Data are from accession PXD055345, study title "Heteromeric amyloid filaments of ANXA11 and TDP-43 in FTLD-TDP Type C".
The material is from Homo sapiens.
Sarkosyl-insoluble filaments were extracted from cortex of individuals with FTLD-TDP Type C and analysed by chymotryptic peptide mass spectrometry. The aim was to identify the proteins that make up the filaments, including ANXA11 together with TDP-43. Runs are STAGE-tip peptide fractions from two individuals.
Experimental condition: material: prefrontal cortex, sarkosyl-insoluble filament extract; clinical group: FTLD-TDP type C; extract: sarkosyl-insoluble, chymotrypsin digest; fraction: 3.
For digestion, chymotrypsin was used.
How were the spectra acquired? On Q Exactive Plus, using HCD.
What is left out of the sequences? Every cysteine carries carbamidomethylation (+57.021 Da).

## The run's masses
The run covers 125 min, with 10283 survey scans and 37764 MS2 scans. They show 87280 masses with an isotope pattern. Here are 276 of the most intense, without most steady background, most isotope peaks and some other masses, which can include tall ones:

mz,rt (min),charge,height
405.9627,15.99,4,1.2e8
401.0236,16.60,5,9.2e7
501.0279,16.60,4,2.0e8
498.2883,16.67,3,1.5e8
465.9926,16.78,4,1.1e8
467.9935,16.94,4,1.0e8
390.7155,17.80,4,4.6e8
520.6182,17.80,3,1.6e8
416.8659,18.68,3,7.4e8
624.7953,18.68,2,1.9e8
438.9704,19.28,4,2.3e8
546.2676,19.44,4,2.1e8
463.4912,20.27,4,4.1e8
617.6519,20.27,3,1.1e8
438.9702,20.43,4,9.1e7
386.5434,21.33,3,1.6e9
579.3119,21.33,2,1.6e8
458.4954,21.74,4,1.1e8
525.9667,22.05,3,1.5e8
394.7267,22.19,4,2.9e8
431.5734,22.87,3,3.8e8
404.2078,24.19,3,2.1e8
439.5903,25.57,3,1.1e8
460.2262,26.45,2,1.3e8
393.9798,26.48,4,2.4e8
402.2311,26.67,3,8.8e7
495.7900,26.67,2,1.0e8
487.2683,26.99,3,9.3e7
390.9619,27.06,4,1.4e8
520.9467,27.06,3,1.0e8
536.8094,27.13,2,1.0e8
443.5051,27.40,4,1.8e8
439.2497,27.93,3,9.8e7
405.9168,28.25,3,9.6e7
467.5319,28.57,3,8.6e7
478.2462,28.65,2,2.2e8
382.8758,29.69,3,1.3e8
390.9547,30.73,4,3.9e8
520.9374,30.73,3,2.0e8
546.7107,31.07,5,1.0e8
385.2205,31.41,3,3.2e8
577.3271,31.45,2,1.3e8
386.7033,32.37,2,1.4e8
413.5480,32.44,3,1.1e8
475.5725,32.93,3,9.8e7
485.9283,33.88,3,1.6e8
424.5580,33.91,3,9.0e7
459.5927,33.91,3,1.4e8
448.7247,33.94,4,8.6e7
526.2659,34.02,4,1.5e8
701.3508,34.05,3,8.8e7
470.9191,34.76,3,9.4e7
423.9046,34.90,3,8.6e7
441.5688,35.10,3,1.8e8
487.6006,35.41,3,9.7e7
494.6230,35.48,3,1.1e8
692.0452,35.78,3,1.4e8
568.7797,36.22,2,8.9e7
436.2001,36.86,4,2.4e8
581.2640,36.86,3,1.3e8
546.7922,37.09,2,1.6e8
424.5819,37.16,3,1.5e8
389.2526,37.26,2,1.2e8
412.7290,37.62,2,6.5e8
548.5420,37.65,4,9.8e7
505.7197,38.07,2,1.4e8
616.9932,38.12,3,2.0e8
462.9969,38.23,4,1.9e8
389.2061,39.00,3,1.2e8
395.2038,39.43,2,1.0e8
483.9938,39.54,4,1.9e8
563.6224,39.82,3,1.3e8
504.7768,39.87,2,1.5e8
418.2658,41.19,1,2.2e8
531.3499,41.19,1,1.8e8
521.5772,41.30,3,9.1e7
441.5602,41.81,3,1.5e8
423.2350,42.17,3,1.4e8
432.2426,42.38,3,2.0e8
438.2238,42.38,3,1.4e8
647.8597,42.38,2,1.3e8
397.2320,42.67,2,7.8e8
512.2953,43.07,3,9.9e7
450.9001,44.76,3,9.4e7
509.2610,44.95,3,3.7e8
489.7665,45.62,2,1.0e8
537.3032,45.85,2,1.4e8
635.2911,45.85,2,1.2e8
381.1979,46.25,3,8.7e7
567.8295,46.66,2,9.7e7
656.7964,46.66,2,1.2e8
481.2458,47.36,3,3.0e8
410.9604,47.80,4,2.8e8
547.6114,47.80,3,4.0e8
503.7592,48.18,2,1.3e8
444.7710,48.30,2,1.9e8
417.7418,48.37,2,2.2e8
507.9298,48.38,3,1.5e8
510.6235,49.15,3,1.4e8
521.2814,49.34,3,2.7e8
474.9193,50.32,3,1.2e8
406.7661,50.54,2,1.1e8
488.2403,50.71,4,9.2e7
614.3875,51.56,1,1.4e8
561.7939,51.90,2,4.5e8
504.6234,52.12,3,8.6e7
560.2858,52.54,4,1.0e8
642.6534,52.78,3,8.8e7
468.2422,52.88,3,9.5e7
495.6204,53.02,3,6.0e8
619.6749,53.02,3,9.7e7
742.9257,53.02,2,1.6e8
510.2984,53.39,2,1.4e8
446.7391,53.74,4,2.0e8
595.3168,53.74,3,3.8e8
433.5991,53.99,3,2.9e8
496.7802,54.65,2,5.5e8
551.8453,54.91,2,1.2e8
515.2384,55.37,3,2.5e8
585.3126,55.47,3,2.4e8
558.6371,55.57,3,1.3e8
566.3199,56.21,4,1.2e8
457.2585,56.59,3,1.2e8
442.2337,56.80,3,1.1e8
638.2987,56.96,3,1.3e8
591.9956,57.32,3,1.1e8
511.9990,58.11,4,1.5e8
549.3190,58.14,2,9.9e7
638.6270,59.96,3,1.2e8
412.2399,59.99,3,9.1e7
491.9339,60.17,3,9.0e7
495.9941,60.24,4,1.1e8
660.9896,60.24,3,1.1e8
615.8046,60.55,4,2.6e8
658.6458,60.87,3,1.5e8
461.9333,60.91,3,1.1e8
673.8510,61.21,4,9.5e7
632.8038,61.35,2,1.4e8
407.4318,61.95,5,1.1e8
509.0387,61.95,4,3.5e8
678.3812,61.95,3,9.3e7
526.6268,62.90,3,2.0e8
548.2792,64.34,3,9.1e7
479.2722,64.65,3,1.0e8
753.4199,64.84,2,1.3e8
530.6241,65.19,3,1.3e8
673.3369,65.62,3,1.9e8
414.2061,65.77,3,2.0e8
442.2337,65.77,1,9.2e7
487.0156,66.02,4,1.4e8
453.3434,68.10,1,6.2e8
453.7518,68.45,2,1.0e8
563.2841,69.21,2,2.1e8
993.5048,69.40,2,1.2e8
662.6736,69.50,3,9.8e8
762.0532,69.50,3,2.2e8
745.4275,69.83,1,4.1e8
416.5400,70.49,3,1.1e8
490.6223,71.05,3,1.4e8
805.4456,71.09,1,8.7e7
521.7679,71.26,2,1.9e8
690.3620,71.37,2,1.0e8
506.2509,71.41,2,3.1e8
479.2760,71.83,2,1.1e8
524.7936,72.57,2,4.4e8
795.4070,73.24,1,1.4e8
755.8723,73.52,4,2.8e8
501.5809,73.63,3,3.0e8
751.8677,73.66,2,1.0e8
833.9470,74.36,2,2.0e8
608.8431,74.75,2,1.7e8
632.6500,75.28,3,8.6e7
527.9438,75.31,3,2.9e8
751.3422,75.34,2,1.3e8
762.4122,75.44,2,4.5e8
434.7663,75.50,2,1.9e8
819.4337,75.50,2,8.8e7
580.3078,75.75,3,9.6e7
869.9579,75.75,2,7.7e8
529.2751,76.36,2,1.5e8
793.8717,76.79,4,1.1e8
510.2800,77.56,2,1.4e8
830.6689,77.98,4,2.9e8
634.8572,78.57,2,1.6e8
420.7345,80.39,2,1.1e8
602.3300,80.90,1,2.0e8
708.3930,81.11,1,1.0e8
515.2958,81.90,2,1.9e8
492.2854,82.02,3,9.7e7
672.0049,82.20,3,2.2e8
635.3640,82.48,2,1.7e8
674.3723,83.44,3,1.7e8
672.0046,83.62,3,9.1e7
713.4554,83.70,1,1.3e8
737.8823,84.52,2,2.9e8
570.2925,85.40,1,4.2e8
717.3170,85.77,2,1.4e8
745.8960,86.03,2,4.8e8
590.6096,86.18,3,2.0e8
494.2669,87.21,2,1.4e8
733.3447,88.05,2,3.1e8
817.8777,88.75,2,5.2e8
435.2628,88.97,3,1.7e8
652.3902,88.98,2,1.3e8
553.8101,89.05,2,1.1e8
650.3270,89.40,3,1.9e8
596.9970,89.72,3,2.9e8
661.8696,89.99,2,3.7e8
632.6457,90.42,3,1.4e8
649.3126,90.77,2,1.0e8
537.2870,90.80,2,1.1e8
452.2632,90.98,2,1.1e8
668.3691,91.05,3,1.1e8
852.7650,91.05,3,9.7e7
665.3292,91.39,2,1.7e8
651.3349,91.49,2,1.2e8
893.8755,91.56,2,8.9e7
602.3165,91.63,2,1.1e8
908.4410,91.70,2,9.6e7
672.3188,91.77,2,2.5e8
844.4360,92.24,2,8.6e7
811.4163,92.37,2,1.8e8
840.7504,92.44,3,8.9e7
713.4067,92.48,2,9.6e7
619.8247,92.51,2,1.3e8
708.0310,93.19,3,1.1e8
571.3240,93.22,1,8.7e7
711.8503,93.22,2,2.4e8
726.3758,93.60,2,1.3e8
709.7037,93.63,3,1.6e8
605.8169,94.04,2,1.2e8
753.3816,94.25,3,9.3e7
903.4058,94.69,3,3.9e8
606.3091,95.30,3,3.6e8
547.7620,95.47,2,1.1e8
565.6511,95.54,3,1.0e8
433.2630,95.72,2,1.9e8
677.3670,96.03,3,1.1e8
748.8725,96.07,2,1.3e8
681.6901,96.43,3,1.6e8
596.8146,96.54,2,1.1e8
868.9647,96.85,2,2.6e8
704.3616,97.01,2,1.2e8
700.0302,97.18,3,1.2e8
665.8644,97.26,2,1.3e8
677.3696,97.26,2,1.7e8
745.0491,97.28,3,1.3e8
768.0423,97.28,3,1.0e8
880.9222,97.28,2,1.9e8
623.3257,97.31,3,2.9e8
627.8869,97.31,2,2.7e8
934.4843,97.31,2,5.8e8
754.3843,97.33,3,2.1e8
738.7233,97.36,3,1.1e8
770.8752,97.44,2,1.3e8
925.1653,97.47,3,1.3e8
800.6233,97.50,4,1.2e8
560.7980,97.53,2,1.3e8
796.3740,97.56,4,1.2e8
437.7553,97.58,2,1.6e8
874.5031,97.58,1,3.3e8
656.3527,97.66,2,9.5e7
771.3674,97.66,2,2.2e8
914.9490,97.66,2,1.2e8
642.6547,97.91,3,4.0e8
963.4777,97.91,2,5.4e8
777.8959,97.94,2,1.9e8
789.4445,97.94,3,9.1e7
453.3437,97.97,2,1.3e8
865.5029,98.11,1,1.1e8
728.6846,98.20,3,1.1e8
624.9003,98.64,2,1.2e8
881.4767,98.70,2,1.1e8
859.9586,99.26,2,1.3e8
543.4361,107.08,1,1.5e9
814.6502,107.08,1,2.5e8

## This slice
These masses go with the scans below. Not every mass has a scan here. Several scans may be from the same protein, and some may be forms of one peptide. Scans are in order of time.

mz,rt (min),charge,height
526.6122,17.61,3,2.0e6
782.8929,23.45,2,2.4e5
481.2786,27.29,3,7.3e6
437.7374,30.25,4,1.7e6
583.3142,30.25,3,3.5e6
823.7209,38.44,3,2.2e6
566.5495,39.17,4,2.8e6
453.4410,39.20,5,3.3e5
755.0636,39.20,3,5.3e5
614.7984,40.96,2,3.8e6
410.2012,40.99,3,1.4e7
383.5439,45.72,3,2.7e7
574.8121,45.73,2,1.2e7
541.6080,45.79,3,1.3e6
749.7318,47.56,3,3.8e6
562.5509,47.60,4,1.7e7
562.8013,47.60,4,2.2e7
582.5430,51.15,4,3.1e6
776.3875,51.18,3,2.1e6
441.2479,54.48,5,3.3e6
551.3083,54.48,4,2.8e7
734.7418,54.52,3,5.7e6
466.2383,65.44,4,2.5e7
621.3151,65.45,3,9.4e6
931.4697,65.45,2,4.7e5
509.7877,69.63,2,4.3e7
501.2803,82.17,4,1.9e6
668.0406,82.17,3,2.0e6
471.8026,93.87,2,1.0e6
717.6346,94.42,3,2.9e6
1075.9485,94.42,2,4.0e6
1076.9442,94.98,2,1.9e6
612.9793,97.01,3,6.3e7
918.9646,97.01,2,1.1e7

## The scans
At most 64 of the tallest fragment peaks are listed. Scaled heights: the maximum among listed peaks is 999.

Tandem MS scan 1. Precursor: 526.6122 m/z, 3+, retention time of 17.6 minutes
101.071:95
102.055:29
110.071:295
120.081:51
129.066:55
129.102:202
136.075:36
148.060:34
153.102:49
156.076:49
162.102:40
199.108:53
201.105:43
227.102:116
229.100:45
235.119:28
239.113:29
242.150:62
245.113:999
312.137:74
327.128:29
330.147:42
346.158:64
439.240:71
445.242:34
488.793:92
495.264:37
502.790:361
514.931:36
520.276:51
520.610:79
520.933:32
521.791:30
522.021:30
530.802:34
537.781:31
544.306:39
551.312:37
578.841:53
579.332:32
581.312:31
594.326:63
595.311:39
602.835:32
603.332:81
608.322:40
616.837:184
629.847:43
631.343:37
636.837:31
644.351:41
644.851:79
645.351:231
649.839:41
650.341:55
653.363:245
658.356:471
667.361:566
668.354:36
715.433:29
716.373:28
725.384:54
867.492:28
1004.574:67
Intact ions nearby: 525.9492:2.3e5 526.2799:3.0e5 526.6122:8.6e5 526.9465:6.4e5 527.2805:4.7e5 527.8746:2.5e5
Fragment assignments:
mz,ion
245.11,y2
667.36,b12^2
658.36,b12-H2O^2
502.79,b9^2
110.07,immonium H
616.84,b11^2
227.10,y2-H2O
101.07,a2
520.61,precursor-H2O^3
312.14,int. PMT-H2O
1004.57,b9
346.16,y3
242.15,b3
129.07,b2
725.38,y12^2
199.11,int. TP
229.10,int. PM
201.11,int. PM-CO
330.15,int. PMT
608.32,b11-NH3^2
551.31,b10^2
148.06,y1
520.93,precursor-NH3^3
102.06,immonium E
235.12,int. HP
716.37,y12-H2O^2
Possible identities:
* GAIVRQKNHPMTPE [confident, 99%]

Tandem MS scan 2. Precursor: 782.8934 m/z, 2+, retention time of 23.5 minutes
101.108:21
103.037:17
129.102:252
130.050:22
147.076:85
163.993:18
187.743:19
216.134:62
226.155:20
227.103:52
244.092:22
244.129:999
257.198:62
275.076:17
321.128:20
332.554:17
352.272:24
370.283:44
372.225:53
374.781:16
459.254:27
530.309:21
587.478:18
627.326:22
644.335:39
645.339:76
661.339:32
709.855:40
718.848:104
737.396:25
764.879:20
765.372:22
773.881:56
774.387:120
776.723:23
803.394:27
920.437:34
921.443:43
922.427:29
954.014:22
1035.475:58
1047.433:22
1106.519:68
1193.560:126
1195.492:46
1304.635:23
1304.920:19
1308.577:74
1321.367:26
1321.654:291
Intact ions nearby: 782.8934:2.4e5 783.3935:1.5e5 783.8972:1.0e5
Fragment assignments:
mz,ion
244.13,y2
1321.65,b11
1193.56,b10
774.39,precursor-NH3^2
718.85,y12^2
147.08,y1
645.34,b5
1308.58,y11
1106.52,b9
216.13,int. SK
257.20,b2
1035.48,b8
773.88,precursor-H2O^2
372.23,y3
227.10,y2-NH3
1195.49,y10
370.28,b3
921.44,b7
709.86,b12^2
644.34,y6
920.44,y8
661.34,b11^2
459.25,y4
352.27,b3-H2O
1304.64,b11-NH3
627.33,b5-H2O
244.09,int. EN
130.05,y1-NH3
101.11,a1
530.31,b4
226.16,int. KP
Possible identities:
* KKICDFENASKPQ [confident, 99%]

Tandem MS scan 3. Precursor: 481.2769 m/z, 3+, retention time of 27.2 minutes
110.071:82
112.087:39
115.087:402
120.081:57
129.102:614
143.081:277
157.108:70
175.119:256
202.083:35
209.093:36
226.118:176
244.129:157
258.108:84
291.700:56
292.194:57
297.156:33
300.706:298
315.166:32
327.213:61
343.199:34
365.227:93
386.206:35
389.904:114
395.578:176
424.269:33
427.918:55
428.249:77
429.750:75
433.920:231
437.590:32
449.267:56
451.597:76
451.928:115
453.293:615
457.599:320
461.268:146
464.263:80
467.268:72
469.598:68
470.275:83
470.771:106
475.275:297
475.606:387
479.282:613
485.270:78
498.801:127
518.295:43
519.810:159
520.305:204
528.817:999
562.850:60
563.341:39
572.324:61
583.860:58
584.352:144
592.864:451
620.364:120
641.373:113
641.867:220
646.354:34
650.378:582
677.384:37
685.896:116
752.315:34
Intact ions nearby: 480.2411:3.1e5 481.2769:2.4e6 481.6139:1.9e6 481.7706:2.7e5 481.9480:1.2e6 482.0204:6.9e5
Fragment assignments:
mz,ion
528.82,y8^2
479.28,y7^2
650.38,y10^2
592.86,y9^2
115.09,a2
475.61,precursor-NH3^3
457.60,y11^3
300.71,y4^2
475.28,precursor-H2O^3
143.08,b2
175.12,y1
433.92,y10^3
641.87,y10-NH3^2
520.31,y8-NH3^2
395.58,y9^3
519.81,y8-H2O^2
244.13,int. DK
584.35,y9-NH3^2
685.90,y11^2
641.37,y10-H2O^2
470.77,y7-NH3^2
365.23,y5^2
258.11,b3
470.28,y7-H2O^2
485.27,b5
429.75,y6^2
157.11,y1-H2O
583.86,y9-H2O^2
292.19,y4-NH3^2
112.09,immonium R-NH3
677.38,y11-NH3^2
386.21,b4
343.20,int. DKV
315.17,int. ADK
Possible identities:
* AADKVVEEIRRR [probable, 90%]

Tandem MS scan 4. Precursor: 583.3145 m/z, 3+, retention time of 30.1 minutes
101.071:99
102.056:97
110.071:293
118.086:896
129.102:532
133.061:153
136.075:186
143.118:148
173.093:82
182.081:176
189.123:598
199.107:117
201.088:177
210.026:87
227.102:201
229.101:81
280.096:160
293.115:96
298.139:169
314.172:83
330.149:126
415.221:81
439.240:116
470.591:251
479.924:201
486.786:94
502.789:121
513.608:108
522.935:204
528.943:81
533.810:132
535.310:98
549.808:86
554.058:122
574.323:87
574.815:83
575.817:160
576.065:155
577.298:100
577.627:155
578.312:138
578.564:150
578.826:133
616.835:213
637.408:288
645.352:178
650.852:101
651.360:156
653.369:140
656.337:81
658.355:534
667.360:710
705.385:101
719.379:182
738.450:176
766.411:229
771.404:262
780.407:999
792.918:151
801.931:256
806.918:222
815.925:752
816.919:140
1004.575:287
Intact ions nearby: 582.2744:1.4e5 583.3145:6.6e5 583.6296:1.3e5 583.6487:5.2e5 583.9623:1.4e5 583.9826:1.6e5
Relative to scan 1, this peptide measures about 170.11 Da heavier. Shared peaks include scan 1's b9, b9^2, b11^2 and b12^2. Shifted by that mass: scan 1's y2 to 415.22 (y4 here).
Fragment assignments:
mz,ion
780.41,b14^2
118.09,y1
815.93,b15^2
667.36,b12^2
189.12,y2
658.36,b12-H2O^2
110.07,immonium H
1004.58,b9
771.40,b14-H2O^2
806.92,b15-H2O^2
616.84,b11^2
227.10,int. PE
201.09,int. EA
298.14,int. PEA
330.15,int. PMT
502.79,b9^2
199.11,int. TP
101.07,a2
102.06,immonium E
173.09,int. EA-CO
415.22,y4
229.10,int. PM
Possible identities:
* GAIVRQKNHPMTPEAV [probable, 90%]

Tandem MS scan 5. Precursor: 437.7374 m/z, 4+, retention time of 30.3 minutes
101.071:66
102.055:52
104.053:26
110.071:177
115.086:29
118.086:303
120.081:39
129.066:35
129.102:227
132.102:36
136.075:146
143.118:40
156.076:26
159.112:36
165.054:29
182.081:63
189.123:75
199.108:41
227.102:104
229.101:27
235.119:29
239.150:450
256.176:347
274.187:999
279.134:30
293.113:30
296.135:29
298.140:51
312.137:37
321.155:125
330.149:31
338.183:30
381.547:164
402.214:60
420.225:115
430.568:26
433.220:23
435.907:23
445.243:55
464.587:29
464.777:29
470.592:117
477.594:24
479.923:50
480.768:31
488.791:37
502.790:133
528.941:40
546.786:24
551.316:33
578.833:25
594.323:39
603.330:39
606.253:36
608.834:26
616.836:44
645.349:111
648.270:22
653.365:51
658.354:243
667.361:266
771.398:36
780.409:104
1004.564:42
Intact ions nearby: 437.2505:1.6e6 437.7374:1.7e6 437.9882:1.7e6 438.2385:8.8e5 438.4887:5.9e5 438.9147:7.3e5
The same neutral mass as scan 4, in a different charge state and at about the same time. Recurring here: that scan's b9^2, b11^2, b12^2, b14^2, y1 and y2.
Fragment assignments:
mz,ion
118.09,y1
667.36,b12^2
658.35,b12-H2O^2
110.07,immonium H
502.79,b9^2
780.41,b14^2
189.12,y2
101.07,a2
445.24,b12^3
102.06,immonium E
298.14,int. PEA
616.84,b11^2
312.14,int. PMT-H2O
771.40,b14-H2O^2
129.07,b2
551.32,b10^2
330.15,int. PMT
104.05,immonium M
477.59,b13^3
Possible identities:
* GAIVRQKNHPMTPEAV [confident, 99%]

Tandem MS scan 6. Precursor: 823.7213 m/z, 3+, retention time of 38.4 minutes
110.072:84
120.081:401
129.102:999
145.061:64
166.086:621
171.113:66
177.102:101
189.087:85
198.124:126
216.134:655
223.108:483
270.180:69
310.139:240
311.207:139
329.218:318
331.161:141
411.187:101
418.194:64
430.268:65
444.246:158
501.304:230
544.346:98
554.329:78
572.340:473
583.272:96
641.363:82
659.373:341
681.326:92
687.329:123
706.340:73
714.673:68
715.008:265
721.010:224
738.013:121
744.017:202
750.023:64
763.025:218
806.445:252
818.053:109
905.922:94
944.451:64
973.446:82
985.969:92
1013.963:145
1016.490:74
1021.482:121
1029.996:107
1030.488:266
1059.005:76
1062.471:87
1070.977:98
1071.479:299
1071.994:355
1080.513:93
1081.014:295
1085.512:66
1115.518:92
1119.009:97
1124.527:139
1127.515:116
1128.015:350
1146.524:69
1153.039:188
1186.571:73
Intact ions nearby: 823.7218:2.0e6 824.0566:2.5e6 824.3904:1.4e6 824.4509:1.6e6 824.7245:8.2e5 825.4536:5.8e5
Fragment assignments:
mz,ion
216.13,b2
166.09,y1
223.11,y2
120.08,immonium F
1071.99,b22-NH3^2
329.22,b3
310.14,y3
444.25,b4
311.21,b3-H2O
198.12,b2-H2O
1021.48,b21-NH3^2
1127.52,y23^2
818.05,precursor-NH3^3
1030.00,b21^2
411.19,y4
1070.98,y22^2
1119.01,y23-NH3^2
583.27,y6
1080.51,b22^2
1115.52,b23-NH3^2
189.09,int. TS
110.07,immonium H
1186.57,y12
1146.52,b12
1085.51,y11
145.06,int. SG
Possible identities:
* SKIDSEGGVSAN[Deamidated]HTSRATSTATSGF [likely, 80%]
* none of these [unlikely, 20%]

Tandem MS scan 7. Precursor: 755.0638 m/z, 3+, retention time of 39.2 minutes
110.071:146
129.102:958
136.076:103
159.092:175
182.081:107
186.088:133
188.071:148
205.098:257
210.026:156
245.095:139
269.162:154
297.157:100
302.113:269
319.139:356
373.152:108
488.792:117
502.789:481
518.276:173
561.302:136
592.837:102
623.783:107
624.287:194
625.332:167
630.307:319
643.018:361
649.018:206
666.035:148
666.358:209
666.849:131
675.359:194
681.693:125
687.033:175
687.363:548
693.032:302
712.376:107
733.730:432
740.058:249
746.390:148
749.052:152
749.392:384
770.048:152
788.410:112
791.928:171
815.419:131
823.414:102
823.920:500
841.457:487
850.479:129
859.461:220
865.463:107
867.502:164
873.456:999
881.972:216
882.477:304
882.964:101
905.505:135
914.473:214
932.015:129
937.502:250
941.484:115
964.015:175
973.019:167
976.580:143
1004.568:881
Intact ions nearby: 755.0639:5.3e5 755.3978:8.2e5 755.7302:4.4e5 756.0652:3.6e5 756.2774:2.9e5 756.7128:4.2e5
Fragment assignments:
mz,ion
873.46,b16^2
1004.57,b9
823.92,b15^2
502.79,b9^2
733.73,precursor-CH4SO^3
749.39,precursor-NH3^3
319.14,y2
630.31,y11^2
302.11,y2-NH3
205.10,y1
937.50,b17^2
914.47,y8
666.36,b12-H2O^2
675.36,b12^2
159.09,immonium W
964.02,b18-H2O^2
518.28,y4
973.02,b18^2
867.50,b8
749.05,precursor-H2O^3
110.07,immonium H
976.58,a9
245.10,int. PM[Oxidation]
186.09,int. AN
666.85,b12-NH3^2
815.42,b15-NH3^2
850.48,b8-NH3
788.41,b14^2
373.15,y3-NH3
712.38,y18^3
Possible identities:
* GAIVRQKNHPM[Oxidation]TPEAVKANW [probable, 90%]

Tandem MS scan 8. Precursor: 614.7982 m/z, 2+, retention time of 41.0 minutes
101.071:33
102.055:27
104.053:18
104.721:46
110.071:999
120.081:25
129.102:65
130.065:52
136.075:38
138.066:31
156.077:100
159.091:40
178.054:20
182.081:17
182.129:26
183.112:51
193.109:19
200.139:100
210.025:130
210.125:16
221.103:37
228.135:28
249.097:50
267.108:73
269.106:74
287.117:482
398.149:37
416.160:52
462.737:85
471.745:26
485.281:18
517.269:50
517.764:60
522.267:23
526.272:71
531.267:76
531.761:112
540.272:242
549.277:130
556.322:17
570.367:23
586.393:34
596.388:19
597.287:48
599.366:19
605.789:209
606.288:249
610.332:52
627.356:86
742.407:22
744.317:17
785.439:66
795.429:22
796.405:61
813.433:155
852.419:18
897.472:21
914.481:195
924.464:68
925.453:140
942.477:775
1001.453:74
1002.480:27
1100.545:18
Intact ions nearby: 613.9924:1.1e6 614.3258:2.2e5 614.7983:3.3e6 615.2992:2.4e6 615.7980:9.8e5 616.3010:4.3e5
Fragment assignments:
mz,ion
110.07,immonium H
942.48,b8
287.12,y2
606.29,precursor-NH3^2
540.27,b9^2
605.79,precursor-H2O^2
914.48,a8
813.43,b7
925.45,b8-NH3
531.76,b9-NH3^2
200.14,a2
627.36,b6
462.74,b8-H2O^2
531.27,b9-H2O^2
269.11,y2-H2O
1001.45,y8
267.11,int. EH
924.46,b8-H2O
785.44,a7
796.41,b7-NH3
610.33,b6-NH3
416.16,y3
249.10,int. EH-H2O
159.09,immonium W
398.15,y3-H2O
101.07,a1
228.14,b2
102.06,immonium E
471.75,b8^2
795.43,b7-H2O
104.05,immonium M
485.28,b4
556.32,b5
744.32,y6
210.13,b2-H2O
Possible identities:
* QVTRAAWEHM [confident, 99%]

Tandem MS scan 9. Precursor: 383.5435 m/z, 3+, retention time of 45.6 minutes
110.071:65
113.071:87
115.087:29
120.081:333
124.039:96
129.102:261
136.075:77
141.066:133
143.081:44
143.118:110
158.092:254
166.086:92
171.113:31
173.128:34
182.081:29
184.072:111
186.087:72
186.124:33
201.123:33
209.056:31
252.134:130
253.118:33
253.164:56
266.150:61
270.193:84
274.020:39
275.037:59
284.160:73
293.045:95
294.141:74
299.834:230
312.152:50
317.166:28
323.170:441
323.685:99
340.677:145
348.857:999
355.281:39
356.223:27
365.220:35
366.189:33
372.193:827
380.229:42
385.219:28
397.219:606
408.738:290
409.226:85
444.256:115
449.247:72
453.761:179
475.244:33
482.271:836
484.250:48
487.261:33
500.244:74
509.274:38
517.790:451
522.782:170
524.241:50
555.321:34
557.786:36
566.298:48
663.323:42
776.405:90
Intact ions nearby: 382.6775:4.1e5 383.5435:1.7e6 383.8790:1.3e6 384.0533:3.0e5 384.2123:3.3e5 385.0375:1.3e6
Fragment assignments:
mz,ion
482.27,y8^2
397.22,y6^2
517.79,y9^2
120.08,immonium F
158.09,a2
453.76,y7^2
340.68,y5^2
166.09,y1
776.41,y6-NH3
186.09,b2
524.24,y4
663.32,y5-NH3
509.27,y9-NH3^2
253.12,y2
385.22,int. LRD
Possible identities:
* NAGILRDRSF [confident, 99%]

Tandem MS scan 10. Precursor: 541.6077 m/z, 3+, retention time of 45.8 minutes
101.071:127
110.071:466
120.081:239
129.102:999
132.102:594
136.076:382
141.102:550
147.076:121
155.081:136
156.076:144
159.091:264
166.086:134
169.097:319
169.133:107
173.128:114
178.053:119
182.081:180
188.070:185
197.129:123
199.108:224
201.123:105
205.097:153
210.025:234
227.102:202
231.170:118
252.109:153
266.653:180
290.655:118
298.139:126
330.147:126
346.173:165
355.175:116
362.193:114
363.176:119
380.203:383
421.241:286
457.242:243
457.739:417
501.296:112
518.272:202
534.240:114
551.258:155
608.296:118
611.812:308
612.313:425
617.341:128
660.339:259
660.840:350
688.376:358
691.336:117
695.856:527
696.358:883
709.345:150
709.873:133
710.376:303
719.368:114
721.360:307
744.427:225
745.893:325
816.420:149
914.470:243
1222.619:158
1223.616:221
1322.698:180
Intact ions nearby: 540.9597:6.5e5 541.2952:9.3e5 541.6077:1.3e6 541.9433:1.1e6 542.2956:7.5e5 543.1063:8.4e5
Compared with scan 7, the neutral mass is about 640.37 Da lighter. The peaks in common include that scan's y1, y4 and y8. Shifted by that mass, divided by the ion's charge: scan 7's b12^2 to 355.18 (b6^2 here).
Fragment assignments:
mz,ion
110.07,immonium H
457.74,y8^2
380.20,b3
688.38,y6
159.09,immonium W
914.47,y8
518.27,y4
346.17,b6-H2O^2
205.10,y1
709.35,b6
617.34,y5
330.15,int. PMT
298.14,int. PEA
363.18,b3-NH3
608.30,b5
691.34,b6-H2O
355.18,b6^2
362.19,b3-H2O
Possible identities:
* KNHPMTPEAVKANW [confident, 99%]

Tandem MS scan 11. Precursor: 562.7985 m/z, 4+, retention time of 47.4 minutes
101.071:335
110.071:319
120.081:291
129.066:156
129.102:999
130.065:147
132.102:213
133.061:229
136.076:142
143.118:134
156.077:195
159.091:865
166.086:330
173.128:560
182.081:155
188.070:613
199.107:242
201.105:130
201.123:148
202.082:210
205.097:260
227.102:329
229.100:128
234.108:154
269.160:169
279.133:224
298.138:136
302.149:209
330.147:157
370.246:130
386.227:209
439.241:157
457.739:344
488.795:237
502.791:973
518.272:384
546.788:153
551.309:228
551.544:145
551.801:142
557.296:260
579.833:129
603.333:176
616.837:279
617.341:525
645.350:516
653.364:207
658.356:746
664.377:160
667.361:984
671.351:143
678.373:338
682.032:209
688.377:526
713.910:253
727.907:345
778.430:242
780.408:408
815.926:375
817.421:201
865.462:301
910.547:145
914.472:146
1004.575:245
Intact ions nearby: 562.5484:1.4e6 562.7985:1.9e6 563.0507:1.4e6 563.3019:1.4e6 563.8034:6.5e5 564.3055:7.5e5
Fragment assignments:
mz,ion
667.36,b12^2
502.79,b9^2
159.09,immonium W
658.36,b12-H2O^2
688.38,y6
617.34,y5
780.41,b14^2
518.27,y4
815.93,b15^2
457.74,y8^2
101.07,a2
227.10,int. PE
110.07,immonium H
865.46,b16^2
616.84,b11^2
205.10,y1
1004.58,b9
199.11,int. TP
817.42,y7
330.15,int. PMT
129.07,b2
914.47,y8
671.35,y6-NH3
298.14,int. PEA
370.25,int. AVKA
201.11,int. PM-CO
229.10,int. PM
Possible identities:
* GAIVRQKNHPMTPEAVKANW with an M+1 precursor [probable, 90%]

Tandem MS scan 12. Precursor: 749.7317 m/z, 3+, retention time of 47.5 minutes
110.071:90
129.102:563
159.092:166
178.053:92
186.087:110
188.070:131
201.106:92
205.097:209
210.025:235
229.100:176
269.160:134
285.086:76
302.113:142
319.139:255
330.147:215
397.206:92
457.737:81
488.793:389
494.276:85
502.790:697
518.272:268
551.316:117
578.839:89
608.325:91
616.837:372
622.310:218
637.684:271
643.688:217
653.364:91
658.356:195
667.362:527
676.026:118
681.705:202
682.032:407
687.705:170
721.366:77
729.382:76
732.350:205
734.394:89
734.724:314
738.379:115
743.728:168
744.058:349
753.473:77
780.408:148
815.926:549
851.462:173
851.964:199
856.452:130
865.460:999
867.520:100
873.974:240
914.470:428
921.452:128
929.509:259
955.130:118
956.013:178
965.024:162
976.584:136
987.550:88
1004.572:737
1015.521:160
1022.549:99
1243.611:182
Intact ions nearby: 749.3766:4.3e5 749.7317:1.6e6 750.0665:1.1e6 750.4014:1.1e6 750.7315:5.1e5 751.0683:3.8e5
Relative to scan 7, this peptide measures about 16.00 Da lighter. Shared peaks include that scan's b8, b9, b9^2, y1, y2, y4 and y8. Shifted by that mass, divided by the ion's charge: that scan's b12^2 to 667.36, b14^2 to 780.41, b15^2 to 815.93, b16^2 to 865.46, b17^2 to 929.51.
Fragment assignments:
mz,ion
865.46,b16^2
1004.57,b9
502.79,b9^2
815.93,b15^2
667.36,b12^2
914.47,y8
616.84,b11^2
744.06,precursor-NH3^3
518.27,y4
929.51,b17^2
319.14,y2
622.31,y11^2
330.15,int. PMT
205.10,y1
658.36,b12-H2O^2
1243.61,y11
956.01,b18-H2O^2
229.10,int. PM
743.73,precursor-H2O^3
159.09,immonium W
965.02,b18^2
1015.52,y9
780.41,b14^2
302.11,y2-NH3
976.58,a9
856.45,b16-H2O^2
551.32,b10^2
186.09,int. AN
867.52,b8
397.21,int. PEAV
201.11,int. PM-CO
608.33,b11-NH3^2
110.07,immonium H
987.55,b9-NH3
494.28,b9-NH3^2
457.74,y8^2
753.47,b7
Possible identities:
* GAIVRQKNHPMTPEAVKANW [confident, 99%]

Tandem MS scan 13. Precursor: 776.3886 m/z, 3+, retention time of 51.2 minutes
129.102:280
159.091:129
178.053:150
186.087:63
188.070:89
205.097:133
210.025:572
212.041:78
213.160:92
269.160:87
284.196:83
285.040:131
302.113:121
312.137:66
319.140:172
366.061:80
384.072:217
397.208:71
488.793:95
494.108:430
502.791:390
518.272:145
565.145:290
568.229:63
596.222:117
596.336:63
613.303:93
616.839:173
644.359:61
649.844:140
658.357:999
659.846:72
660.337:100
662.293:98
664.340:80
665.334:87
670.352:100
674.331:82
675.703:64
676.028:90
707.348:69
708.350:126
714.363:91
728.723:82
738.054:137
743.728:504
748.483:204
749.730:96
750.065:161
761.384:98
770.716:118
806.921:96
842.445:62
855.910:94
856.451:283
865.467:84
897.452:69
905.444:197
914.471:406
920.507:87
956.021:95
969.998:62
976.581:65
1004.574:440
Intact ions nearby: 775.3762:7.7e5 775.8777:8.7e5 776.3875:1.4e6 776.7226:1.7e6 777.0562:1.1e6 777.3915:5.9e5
Compared with scan 12, this peptide measures about 79.97 Da heavier. Recurring here: that scan's b9, b9^2, b11^2, y1, y2, y4 and y8. Moved by the same mass, divided by the ion's charge: that scan's b12^2 to 707.35, b15^2 to 855.91, b16^2 to 905.44, y11^2 to 662.29.
Fragment assignments:
mz,ion
658.36,b12-H3PO4^2
743.73,precursor-H3PO4^3
1004.57,b9
914.47,y8
502.79,b9^2
856.45,b16-H3PO4^2
905.44,b16^2
616.84,b11^2
319.14,y2
518.27,y4
205.10,y1
159.09,immonium W
302.11,y2-NH3
770.72,precursor-NH3^3
662.29,y11^2
806.92,b15-H3PO4^2
956.02,b18-H3PO4^2
855.91,b15^2
613.30,y11-H3PO4^2
213.16,int. IV
920.51,b17-H3PO4^2
284.20,int. AIV
397.21,int. PEAV
707.35,b12^2
897.45,y8-NH3
976.58,a9
596.34,int. PEAVKA
186.09,int. AN
Possible identities:
* GAIVRQKNHPMT[Phospho]PEAVKANW [probable, 90%]

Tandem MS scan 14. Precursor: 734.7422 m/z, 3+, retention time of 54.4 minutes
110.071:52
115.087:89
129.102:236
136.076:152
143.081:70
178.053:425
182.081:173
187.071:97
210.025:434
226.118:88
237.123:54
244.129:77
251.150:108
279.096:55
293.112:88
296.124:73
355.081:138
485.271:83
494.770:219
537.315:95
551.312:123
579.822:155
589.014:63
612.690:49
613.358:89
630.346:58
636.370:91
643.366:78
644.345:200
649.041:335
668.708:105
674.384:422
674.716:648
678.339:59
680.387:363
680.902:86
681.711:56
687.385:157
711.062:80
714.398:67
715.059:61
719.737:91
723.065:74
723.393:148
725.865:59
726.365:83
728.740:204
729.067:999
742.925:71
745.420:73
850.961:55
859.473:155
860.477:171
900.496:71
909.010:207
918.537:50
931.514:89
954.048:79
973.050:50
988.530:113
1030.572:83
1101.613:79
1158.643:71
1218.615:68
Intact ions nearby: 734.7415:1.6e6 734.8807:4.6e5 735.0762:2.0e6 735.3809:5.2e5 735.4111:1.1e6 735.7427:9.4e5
Relative to scan 3, this peptide measures about 760.40 Da heavier. Recurring here: that scan's b2 and b5. Moved by the same mass, divided by the ion's charge: scan 3's y4^2 to 680.90 (y12^2 here), y5^2 to 745.42 (y13^2 here), y7^2 to 859.47 (y15^2 here), y8^2 to 909.01 (y16^2 here), y9^2 to 973.05 (y17^2 here).
Fragment assignments:
mz,ion
729.07,precursor-NH3^3
649.04,y17^3
909.01,y16^2
728.74,precursor-H2O^3
182.08,y1
860.48,b16-NH3^2
687.39,y18^3
859.47,y15^2
136.08,immonium Y
115.09,a2
680.90,y12^2
485.27,b5
1030.57,y18^2
711.06,y19^3
954.05,b18^2
1101.61,precursor^2
745.42,y13^2
296.12,y2
900.50,y16-NH3^2
143.08,b2
850.96,y15-NH3^2
279.10,y2-NH3
973.05,y17^2
918.54,b17^2
Possible identities:
* AADKVVEEIRRRGGKAVANY [probable, 90%]

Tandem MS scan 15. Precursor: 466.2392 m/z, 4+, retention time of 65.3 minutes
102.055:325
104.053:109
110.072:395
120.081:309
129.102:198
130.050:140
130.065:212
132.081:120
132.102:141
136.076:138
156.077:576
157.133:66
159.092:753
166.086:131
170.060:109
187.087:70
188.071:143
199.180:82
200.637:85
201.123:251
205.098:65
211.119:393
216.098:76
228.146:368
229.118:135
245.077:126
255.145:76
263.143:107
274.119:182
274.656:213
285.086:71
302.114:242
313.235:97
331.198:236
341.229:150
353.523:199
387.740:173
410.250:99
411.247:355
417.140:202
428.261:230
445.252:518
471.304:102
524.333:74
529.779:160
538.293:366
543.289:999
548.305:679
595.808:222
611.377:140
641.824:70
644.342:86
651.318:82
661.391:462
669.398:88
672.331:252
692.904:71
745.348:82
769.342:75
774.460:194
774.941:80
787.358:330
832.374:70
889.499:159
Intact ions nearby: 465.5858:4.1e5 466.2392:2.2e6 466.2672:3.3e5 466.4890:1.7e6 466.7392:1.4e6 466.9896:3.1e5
Fragment assignments:
mz,ion
543.29,b5
159.09,immonium W
548.31,y4
156.08,y1
445.25,y7^2
661.39,y5
110.07,immonium H
211.12,b2-NH3
228.15,b2
538.29,y8^2
411.25,y3
787.36,b7
102.06,immonium E
672.33,b6
201.12,int. IS
302.11,int. DW
331.20,y5^2
428.26,b4
595.81,y9^2
274.66,y4^2
417.14,int. DWD
274.12,int. DW-CO
387.74,y6^2
529.78,y8-NH3^2
889.50,y7
341.23,b3
229.12,int. DI
245.08,int. DE
263.14,b5-H2O^2
410.25,b4-H2O
313.24,a3
651.32,y10-H2O^2
255.15,y2
769.34,b7-H2O
Possible identities:
* ARISDEDWDIIHRVH [confident, 99%]

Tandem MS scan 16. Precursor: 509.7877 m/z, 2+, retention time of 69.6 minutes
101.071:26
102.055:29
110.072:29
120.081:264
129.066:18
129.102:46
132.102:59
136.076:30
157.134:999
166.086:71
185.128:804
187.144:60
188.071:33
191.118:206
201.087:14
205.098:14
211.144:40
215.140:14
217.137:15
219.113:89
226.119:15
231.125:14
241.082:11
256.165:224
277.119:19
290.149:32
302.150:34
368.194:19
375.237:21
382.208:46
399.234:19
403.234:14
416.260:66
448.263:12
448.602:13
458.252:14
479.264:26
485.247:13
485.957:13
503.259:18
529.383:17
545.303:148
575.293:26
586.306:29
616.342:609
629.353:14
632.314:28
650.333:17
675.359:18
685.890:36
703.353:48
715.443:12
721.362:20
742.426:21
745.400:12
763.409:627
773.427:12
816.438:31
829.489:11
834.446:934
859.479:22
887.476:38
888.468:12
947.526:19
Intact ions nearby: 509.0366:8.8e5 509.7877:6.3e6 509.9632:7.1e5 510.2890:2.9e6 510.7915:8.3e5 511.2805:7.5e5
Fragment assignments:
mz,ion
157.13,a2
834.45,y8
185.13,b2
763.41,y7
616.34,y6
120.08,immonium F
256.17,b3
191.12,int. AF-CO
545.30,y5
219.11,int. AF
416.26,y4
132.10,y1
382.21,y7^2
887.48,b9
290.15,int. AFA
816.44,b8
102.06,immonium E
101.07,int. GA-CO
859.48,a9
375.24,a4
399.23,y4-NH3
947.53,y9
129.07,int. GA
201.09,int. AE
403.23,b4
745.40,y7-H2O
Possible identities:
* ALAFAERGAL [confident, 99%]

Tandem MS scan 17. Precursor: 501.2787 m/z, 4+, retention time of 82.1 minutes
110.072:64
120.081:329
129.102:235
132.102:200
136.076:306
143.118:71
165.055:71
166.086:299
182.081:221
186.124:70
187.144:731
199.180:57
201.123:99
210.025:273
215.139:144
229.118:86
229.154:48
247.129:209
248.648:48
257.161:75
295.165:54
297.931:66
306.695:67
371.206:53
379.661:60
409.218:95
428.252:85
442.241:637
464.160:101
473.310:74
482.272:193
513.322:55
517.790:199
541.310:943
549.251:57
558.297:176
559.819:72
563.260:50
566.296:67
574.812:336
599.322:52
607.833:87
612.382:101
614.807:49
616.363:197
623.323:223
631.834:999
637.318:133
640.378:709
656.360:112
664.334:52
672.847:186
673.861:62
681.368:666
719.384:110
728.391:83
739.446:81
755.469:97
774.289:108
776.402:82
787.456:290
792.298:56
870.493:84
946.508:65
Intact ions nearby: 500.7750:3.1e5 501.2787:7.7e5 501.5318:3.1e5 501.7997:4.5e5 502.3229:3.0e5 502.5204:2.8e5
Fragment assignments:
mz,ion
631.83,y11^2
541.31,b5
640.38,b6
681.37,y12^2
442.24,b4
574.81,y10^2
120.08,immonium F
166.09,y1
623.32,y11-NH3^2
517.79,y9^2
482.27,y8^2
612.38,a6
201.12,int. ID-CO
409.22,y3
229.12,int. ID
776.40,y6-NH3
739.45,b7
566.30,y10-NH3^2
946.51,y8-NH3
Possible identities:
* GRIDVVVNNAGILRDRSF with an M+1 precursor [confident, 99%]

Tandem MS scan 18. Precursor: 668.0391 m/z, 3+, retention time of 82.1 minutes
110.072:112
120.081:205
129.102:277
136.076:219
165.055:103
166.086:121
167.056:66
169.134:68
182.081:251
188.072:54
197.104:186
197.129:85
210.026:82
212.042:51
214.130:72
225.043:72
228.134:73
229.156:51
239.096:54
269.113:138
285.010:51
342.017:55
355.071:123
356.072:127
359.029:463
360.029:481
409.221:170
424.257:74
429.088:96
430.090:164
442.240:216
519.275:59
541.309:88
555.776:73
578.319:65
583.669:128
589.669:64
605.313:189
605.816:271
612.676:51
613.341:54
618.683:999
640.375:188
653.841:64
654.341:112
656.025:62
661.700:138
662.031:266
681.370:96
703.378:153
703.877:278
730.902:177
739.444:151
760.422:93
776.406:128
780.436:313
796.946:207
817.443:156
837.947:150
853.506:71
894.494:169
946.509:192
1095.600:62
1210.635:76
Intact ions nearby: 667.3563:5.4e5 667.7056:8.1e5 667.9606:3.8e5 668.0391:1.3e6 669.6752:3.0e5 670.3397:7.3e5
Fragment assignments:
mz,ion
780.44,y14^2
662.03,precursor-NH3^3
442.24,b4
796.95,b15^2
120.08,immonium F
946.51,y8-NH3
640.38,b6
197.10,b2-NH3
730.90,y13^2
409.22,y3
894.49,y16^2
739.44,b7
837.95,y15^2
661.70,precursor-H2O^3
776.41,y6-NH3
166.09,y1
681.37,y12^2
541.31,b5
214.13,b2
1095.60,b11
Possible identities:
* GRIDVVVNNAGILRDRSF with an M+1 precursor [confident, 99%]

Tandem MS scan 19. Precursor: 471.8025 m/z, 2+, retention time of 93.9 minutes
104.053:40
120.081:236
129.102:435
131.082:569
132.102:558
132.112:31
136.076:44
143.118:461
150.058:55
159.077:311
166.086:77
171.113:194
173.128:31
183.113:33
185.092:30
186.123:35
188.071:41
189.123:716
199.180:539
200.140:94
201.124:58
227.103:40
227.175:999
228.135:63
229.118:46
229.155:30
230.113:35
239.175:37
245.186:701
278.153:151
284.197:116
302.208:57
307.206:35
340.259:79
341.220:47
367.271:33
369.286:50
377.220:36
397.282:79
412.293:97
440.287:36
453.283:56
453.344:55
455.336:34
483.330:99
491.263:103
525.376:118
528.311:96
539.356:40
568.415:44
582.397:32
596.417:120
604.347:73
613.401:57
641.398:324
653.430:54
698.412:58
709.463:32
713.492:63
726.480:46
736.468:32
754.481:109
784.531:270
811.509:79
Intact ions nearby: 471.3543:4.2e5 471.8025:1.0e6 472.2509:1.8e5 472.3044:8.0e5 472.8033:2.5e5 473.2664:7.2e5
Fragment assignments:
mz,ion
189.12,y2
131.08,a2
132.10,y1
641.40,b7
159.08,b2
784.53,y8
171.11,y2-H2O
284.20,y3-H2O
754.48,b8
412.29,int. KLGL
528.31,b6
811.51,b9
397.28,y4-H2O
713.49,y7
613.40,a7
302.21,y3
453.28,b5-H2O
341.22,int. GLLG
230.11,b3
736.47,b8-H2O
Possible identities:
* SAAKLGLLGL [confident, 99%]

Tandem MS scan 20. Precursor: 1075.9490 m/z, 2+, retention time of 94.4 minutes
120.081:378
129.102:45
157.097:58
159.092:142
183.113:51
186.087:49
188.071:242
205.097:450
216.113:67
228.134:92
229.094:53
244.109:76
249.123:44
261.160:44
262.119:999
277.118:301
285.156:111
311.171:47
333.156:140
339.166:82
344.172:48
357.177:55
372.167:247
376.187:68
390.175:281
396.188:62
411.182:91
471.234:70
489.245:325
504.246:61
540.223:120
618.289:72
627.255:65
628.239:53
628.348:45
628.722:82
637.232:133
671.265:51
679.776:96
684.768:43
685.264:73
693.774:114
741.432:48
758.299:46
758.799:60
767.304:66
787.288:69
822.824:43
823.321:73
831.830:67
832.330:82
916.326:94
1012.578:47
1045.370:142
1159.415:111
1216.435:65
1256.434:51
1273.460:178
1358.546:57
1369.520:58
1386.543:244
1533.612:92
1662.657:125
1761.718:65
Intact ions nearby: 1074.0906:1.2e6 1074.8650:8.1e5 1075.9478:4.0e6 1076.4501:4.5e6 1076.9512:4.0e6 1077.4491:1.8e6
Fragment assignments:
mz,ion
262.12,y2
205.10,y1
120.08,immonium F
489.25,y5
277.12,int. FE
390.18,y4
372.17,y4-H2O
1386.54,b12
1273.46,b11
1045.37,b8
159.09,immonium W
333.16,y3
637.23,b11^2
1662.66,b14
540.22,b4
693.77,b12^2
285.16,int. VGAG
1159.42,b9
916.33,b7
1533.61,b13
228.13,int. GGL
411.18,b3
628.72,b11-NH3^2
832.33,b14^2 13C
244.11,y2-H2O
685.26,b12-NH3^2
823.32,b14-NH3^2
618.29,y6
787.29,b6
376.19,int. FEV
831.83,b14^2
767.30,b13^2
1761.72,b15
627.26,b5
1216.44,b10
758.80,b13-NH3^2
1369.52,b12-NH3
157.10,int. VG
1358.55,a12
357.18,int. EVGA
229.09,int. NGG
1256.43,b11-NH3
186.09,int. GAG
758.30,b13-H2O^2
129.10,int. VG-CO
261.16,int. LF
249.12,int. FE-CO
684.77,b12-H2O^2
822.82,b14-H2O^2
Possible identities:
* LCHESCEENGGLFEVGAGW [confident, 99%]

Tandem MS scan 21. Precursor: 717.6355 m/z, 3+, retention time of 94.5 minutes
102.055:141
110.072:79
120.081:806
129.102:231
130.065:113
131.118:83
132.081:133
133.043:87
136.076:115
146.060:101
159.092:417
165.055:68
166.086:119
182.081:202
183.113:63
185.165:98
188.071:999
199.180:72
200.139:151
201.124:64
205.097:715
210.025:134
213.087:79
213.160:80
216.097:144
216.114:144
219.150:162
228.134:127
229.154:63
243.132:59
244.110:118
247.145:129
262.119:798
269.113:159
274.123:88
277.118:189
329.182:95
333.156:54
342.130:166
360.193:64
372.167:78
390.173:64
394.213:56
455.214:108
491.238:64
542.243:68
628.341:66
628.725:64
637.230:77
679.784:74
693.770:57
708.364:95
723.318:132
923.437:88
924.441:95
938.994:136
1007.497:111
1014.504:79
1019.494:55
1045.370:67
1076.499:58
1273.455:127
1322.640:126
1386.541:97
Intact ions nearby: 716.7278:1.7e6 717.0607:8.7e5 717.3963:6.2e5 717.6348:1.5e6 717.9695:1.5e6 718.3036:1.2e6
Same neutral mass as scan 20, in a different charge state and at about the same time. Shared peaks include that scan's b11, b11^2, b12, b12^2, y1, y2, y3 and y4.
Fragment assignments:
mz,ion
120.08,immonium F
262.12,y2
205.10,y1
159.09,immonium W
102.06,immonium E
1273.46,b11
228.13,int. GGL
244.11,y2-H2O
1386.54,b12
274.12,b2
133.04,immonium C(cam)
110.07,immonium H
372.17,y4-H2O
637.23,b11^2
1045.37,b8
390.17,y4
693.77,b12^2
333.16,y3
Possible identities:
* LCHESCEENGGLFEVGAGW [probable, 90%]

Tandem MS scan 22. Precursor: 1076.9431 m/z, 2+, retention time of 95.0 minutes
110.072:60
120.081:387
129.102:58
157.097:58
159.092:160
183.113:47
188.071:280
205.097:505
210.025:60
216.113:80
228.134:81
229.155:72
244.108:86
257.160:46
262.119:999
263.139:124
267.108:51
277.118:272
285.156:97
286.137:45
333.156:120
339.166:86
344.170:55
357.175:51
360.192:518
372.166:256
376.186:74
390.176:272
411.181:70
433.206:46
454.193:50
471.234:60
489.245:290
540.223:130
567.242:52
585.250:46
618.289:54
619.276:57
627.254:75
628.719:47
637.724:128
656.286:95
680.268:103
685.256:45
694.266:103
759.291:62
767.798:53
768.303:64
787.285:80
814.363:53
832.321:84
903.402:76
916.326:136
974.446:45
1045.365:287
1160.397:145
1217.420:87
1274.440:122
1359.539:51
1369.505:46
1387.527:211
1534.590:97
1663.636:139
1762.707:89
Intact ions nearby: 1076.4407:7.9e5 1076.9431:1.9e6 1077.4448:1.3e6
Fragment assignments:
mz,ion
262.12,y2
205.10,y1
120.08,immonium F
489.25,y5
1045.37,b8
390.18,y4
277.12,int. FE
372.17,y4-H2O
1387.53,b12
159.09,immonium W
1160.40,b9
1663.64,b14
916.33,b7
540.22,b4
637.72,b11^2
1274.44,b11
333.16,y3
694.27,b12^2
285.16,int. VGAG
1534.59,b13
1762.71,b15
1217.42,b10
244.11,y2-H2O
832.32,b14^2
228.13,int. GGL
787.29,b6
627.25,b5
376.19,int. FEV
411.18,b3
768.30,b13^2 13C
759.29,b13-NH3^2
110.07,immonium H
157.10,int. VG
129.10,int. VG-CO
618.29,y6
767.80,b13^2
267.11,int. HE
357.18,int. EVGA
628.72,b11-H2O^2
1369.51,b12-H2O
433.21,int. FEVG
286.14,int. EVG
685.26,b12-H2O^2
Possible identities:
* LCHESCEEN[Deamidated]GGLFEVGAGW with an M+1 precursor [probable, 90%]

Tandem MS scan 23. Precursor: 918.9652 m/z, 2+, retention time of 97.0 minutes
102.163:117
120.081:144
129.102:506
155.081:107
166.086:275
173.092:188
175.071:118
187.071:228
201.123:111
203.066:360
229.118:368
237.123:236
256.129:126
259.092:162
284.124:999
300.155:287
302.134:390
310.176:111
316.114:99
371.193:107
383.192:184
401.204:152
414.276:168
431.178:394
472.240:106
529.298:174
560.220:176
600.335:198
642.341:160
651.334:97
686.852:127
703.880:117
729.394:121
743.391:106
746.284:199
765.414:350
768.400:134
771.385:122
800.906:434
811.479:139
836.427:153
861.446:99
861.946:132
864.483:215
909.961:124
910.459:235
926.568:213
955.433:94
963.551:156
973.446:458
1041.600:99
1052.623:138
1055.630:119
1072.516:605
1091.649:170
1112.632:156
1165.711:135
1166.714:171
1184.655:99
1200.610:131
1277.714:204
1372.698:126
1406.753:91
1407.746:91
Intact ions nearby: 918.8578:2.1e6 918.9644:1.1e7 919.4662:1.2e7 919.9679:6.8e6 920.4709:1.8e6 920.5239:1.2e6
Fragment assignments:
mz,ion
284.12,b3-H2O
1072.52,b10
973.45,b9
800.91,b15^2
431.18,b4
302.13,b3
229.12,int. VE
203.07,b2
765.41,y7
300.16,int. ALD
166.09,y1
237.12,y2
910.46,precursor-NH3^2
187.07,int. EG
864.48,y8
1277.71,y12
746.28,b7
173.09,int. TA
560.22,b5
1091.65,y10
259.09,int. EE
963.55,y9
836.43,b16^2
401.20,int. TALD
120.08,immonium F
768.40,y14^2
861.95,y16^2 13C
1200.61,b11
686.85,b13^2
1372.70,b13
909.96,precursor-H2O^2
175.07,a2
703.88,y13^2
201.12,int. VE-CO
371.19,int. ALDA
155.08,int. TA-H2O
743.39,b14^2
861.45,y16^2
316.11,int. EEG
651.33,b12^2
955.43,b9-H2O
1406.75,y13
1407.75,y13 13C
Possible identities:
* DSVEEGEKVVKTALDAF [confident, 99%]

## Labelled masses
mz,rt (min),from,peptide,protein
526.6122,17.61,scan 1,GAIVRQKNHPMTPE,HSD17B4
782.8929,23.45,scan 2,KKICDFENASKPQ,HSD17B4
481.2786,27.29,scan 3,AADKVVEEIRRR,HSD17B4
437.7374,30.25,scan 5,GAIVRQKNHPMTPEAV,HSD17B4
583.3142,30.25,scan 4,GAIVRQKNHPMTPEAV,HSD17B4
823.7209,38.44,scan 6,SKIDSEGGVSAN[Deamidated]HTSRATSTATSGF (uncertain),"HSD17B4, if the peptide is right"
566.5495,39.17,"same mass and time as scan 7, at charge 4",GAIVRQKNHPM[Oxidation]TPEAVKANW,HSD17B4
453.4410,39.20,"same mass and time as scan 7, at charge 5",GAIVRQKNHPM[Oxidation]TPEAVKANW,HSD17B4
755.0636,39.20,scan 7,GAIVRQKNHPM[Oxidation]TPEAVKANW,HSD17B4
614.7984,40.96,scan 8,QVTRAAWEHM,HSD17B4
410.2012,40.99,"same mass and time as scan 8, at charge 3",QVTRAAWEHM,HSD17B4
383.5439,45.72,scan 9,NAGILRDRSF,HSD17B4
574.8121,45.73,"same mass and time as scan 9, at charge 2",NAGILRDRSF,HSD17B4
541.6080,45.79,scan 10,KNHPMTPEAVKANW,HSD17B4
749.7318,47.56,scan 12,GAIVRQKNHPMTPEAVKANW,HSD17B4
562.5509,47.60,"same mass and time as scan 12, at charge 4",GAIVRQKNHPMTPEAVKANW,HSD17B4
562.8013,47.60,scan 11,GAIVRQKNHPMTPEAVKANW with an M+1 precursor,HSD17B4
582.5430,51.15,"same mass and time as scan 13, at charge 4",GAIVRQKNHPMT[Phospho]PEAVKANW,HSD17B4
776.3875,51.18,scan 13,GAIVRQKNHPMT[Phospho]PEAVKANW,HSD17B4
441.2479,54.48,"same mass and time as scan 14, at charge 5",AADKVVEEIRRRGGKAVANY,HSD17B4
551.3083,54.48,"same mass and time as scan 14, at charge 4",AADKVVEEIRRRGGKAVANY,HSD17B4
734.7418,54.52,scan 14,AADKVVEEIRRRGGKAVANY,HSD17B4
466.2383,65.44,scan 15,ARISDEDWDIIHRVH,HSD17B4
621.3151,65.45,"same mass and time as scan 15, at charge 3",ARISDEDWDIIHRVH,HSD17B4
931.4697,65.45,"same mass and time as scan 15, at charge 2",ARISDEDWDIIHRVH,HSD17B4
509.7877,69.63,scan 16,ALAFAERGAL,HSD17B4
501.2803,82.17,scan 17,GRIDVVVNNAGILRDRSF with an M+1 precursor,HSD17B4
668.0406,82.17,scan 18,GRIDVVVNNAGILRDRSF with an M+1 precursor,HSD17B4
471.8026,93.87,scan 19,SAAKLGLLGL,HSD17B4
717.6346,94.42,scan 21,LCHESCEENGGLFEVGAGW,HSD17B4
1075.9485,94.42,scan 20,LCHESCEENGGLFEVGAGW,HSD17B4
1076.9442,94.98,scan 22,LCHESCEEN[Deamidated]GGLFEVGAGW with an M+1 precursor,HSD17B4
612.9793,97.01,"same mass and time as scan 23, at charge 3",DSVEEGEKVVKTALDAF,HSD17B4
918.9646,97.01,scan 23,DSVEEGEKVVKTALDAF,HSD17B4

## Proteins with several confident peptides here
- Scans 1, 2, 3, 4, 5, 7, 8, 9, 10, 11, 12, 13, 14, 15, 16, 17, 18, 19, 20, 21, 22 and 23: 15 peptides of Peroxisomal multifunctional enzyme type 2 (HSD17B4, P51659). These scans cover residues 26-35, 54-123, 129-138, 165-174, 225-243 and 254-286 of its 736 residues. Scan 6 may belong here too.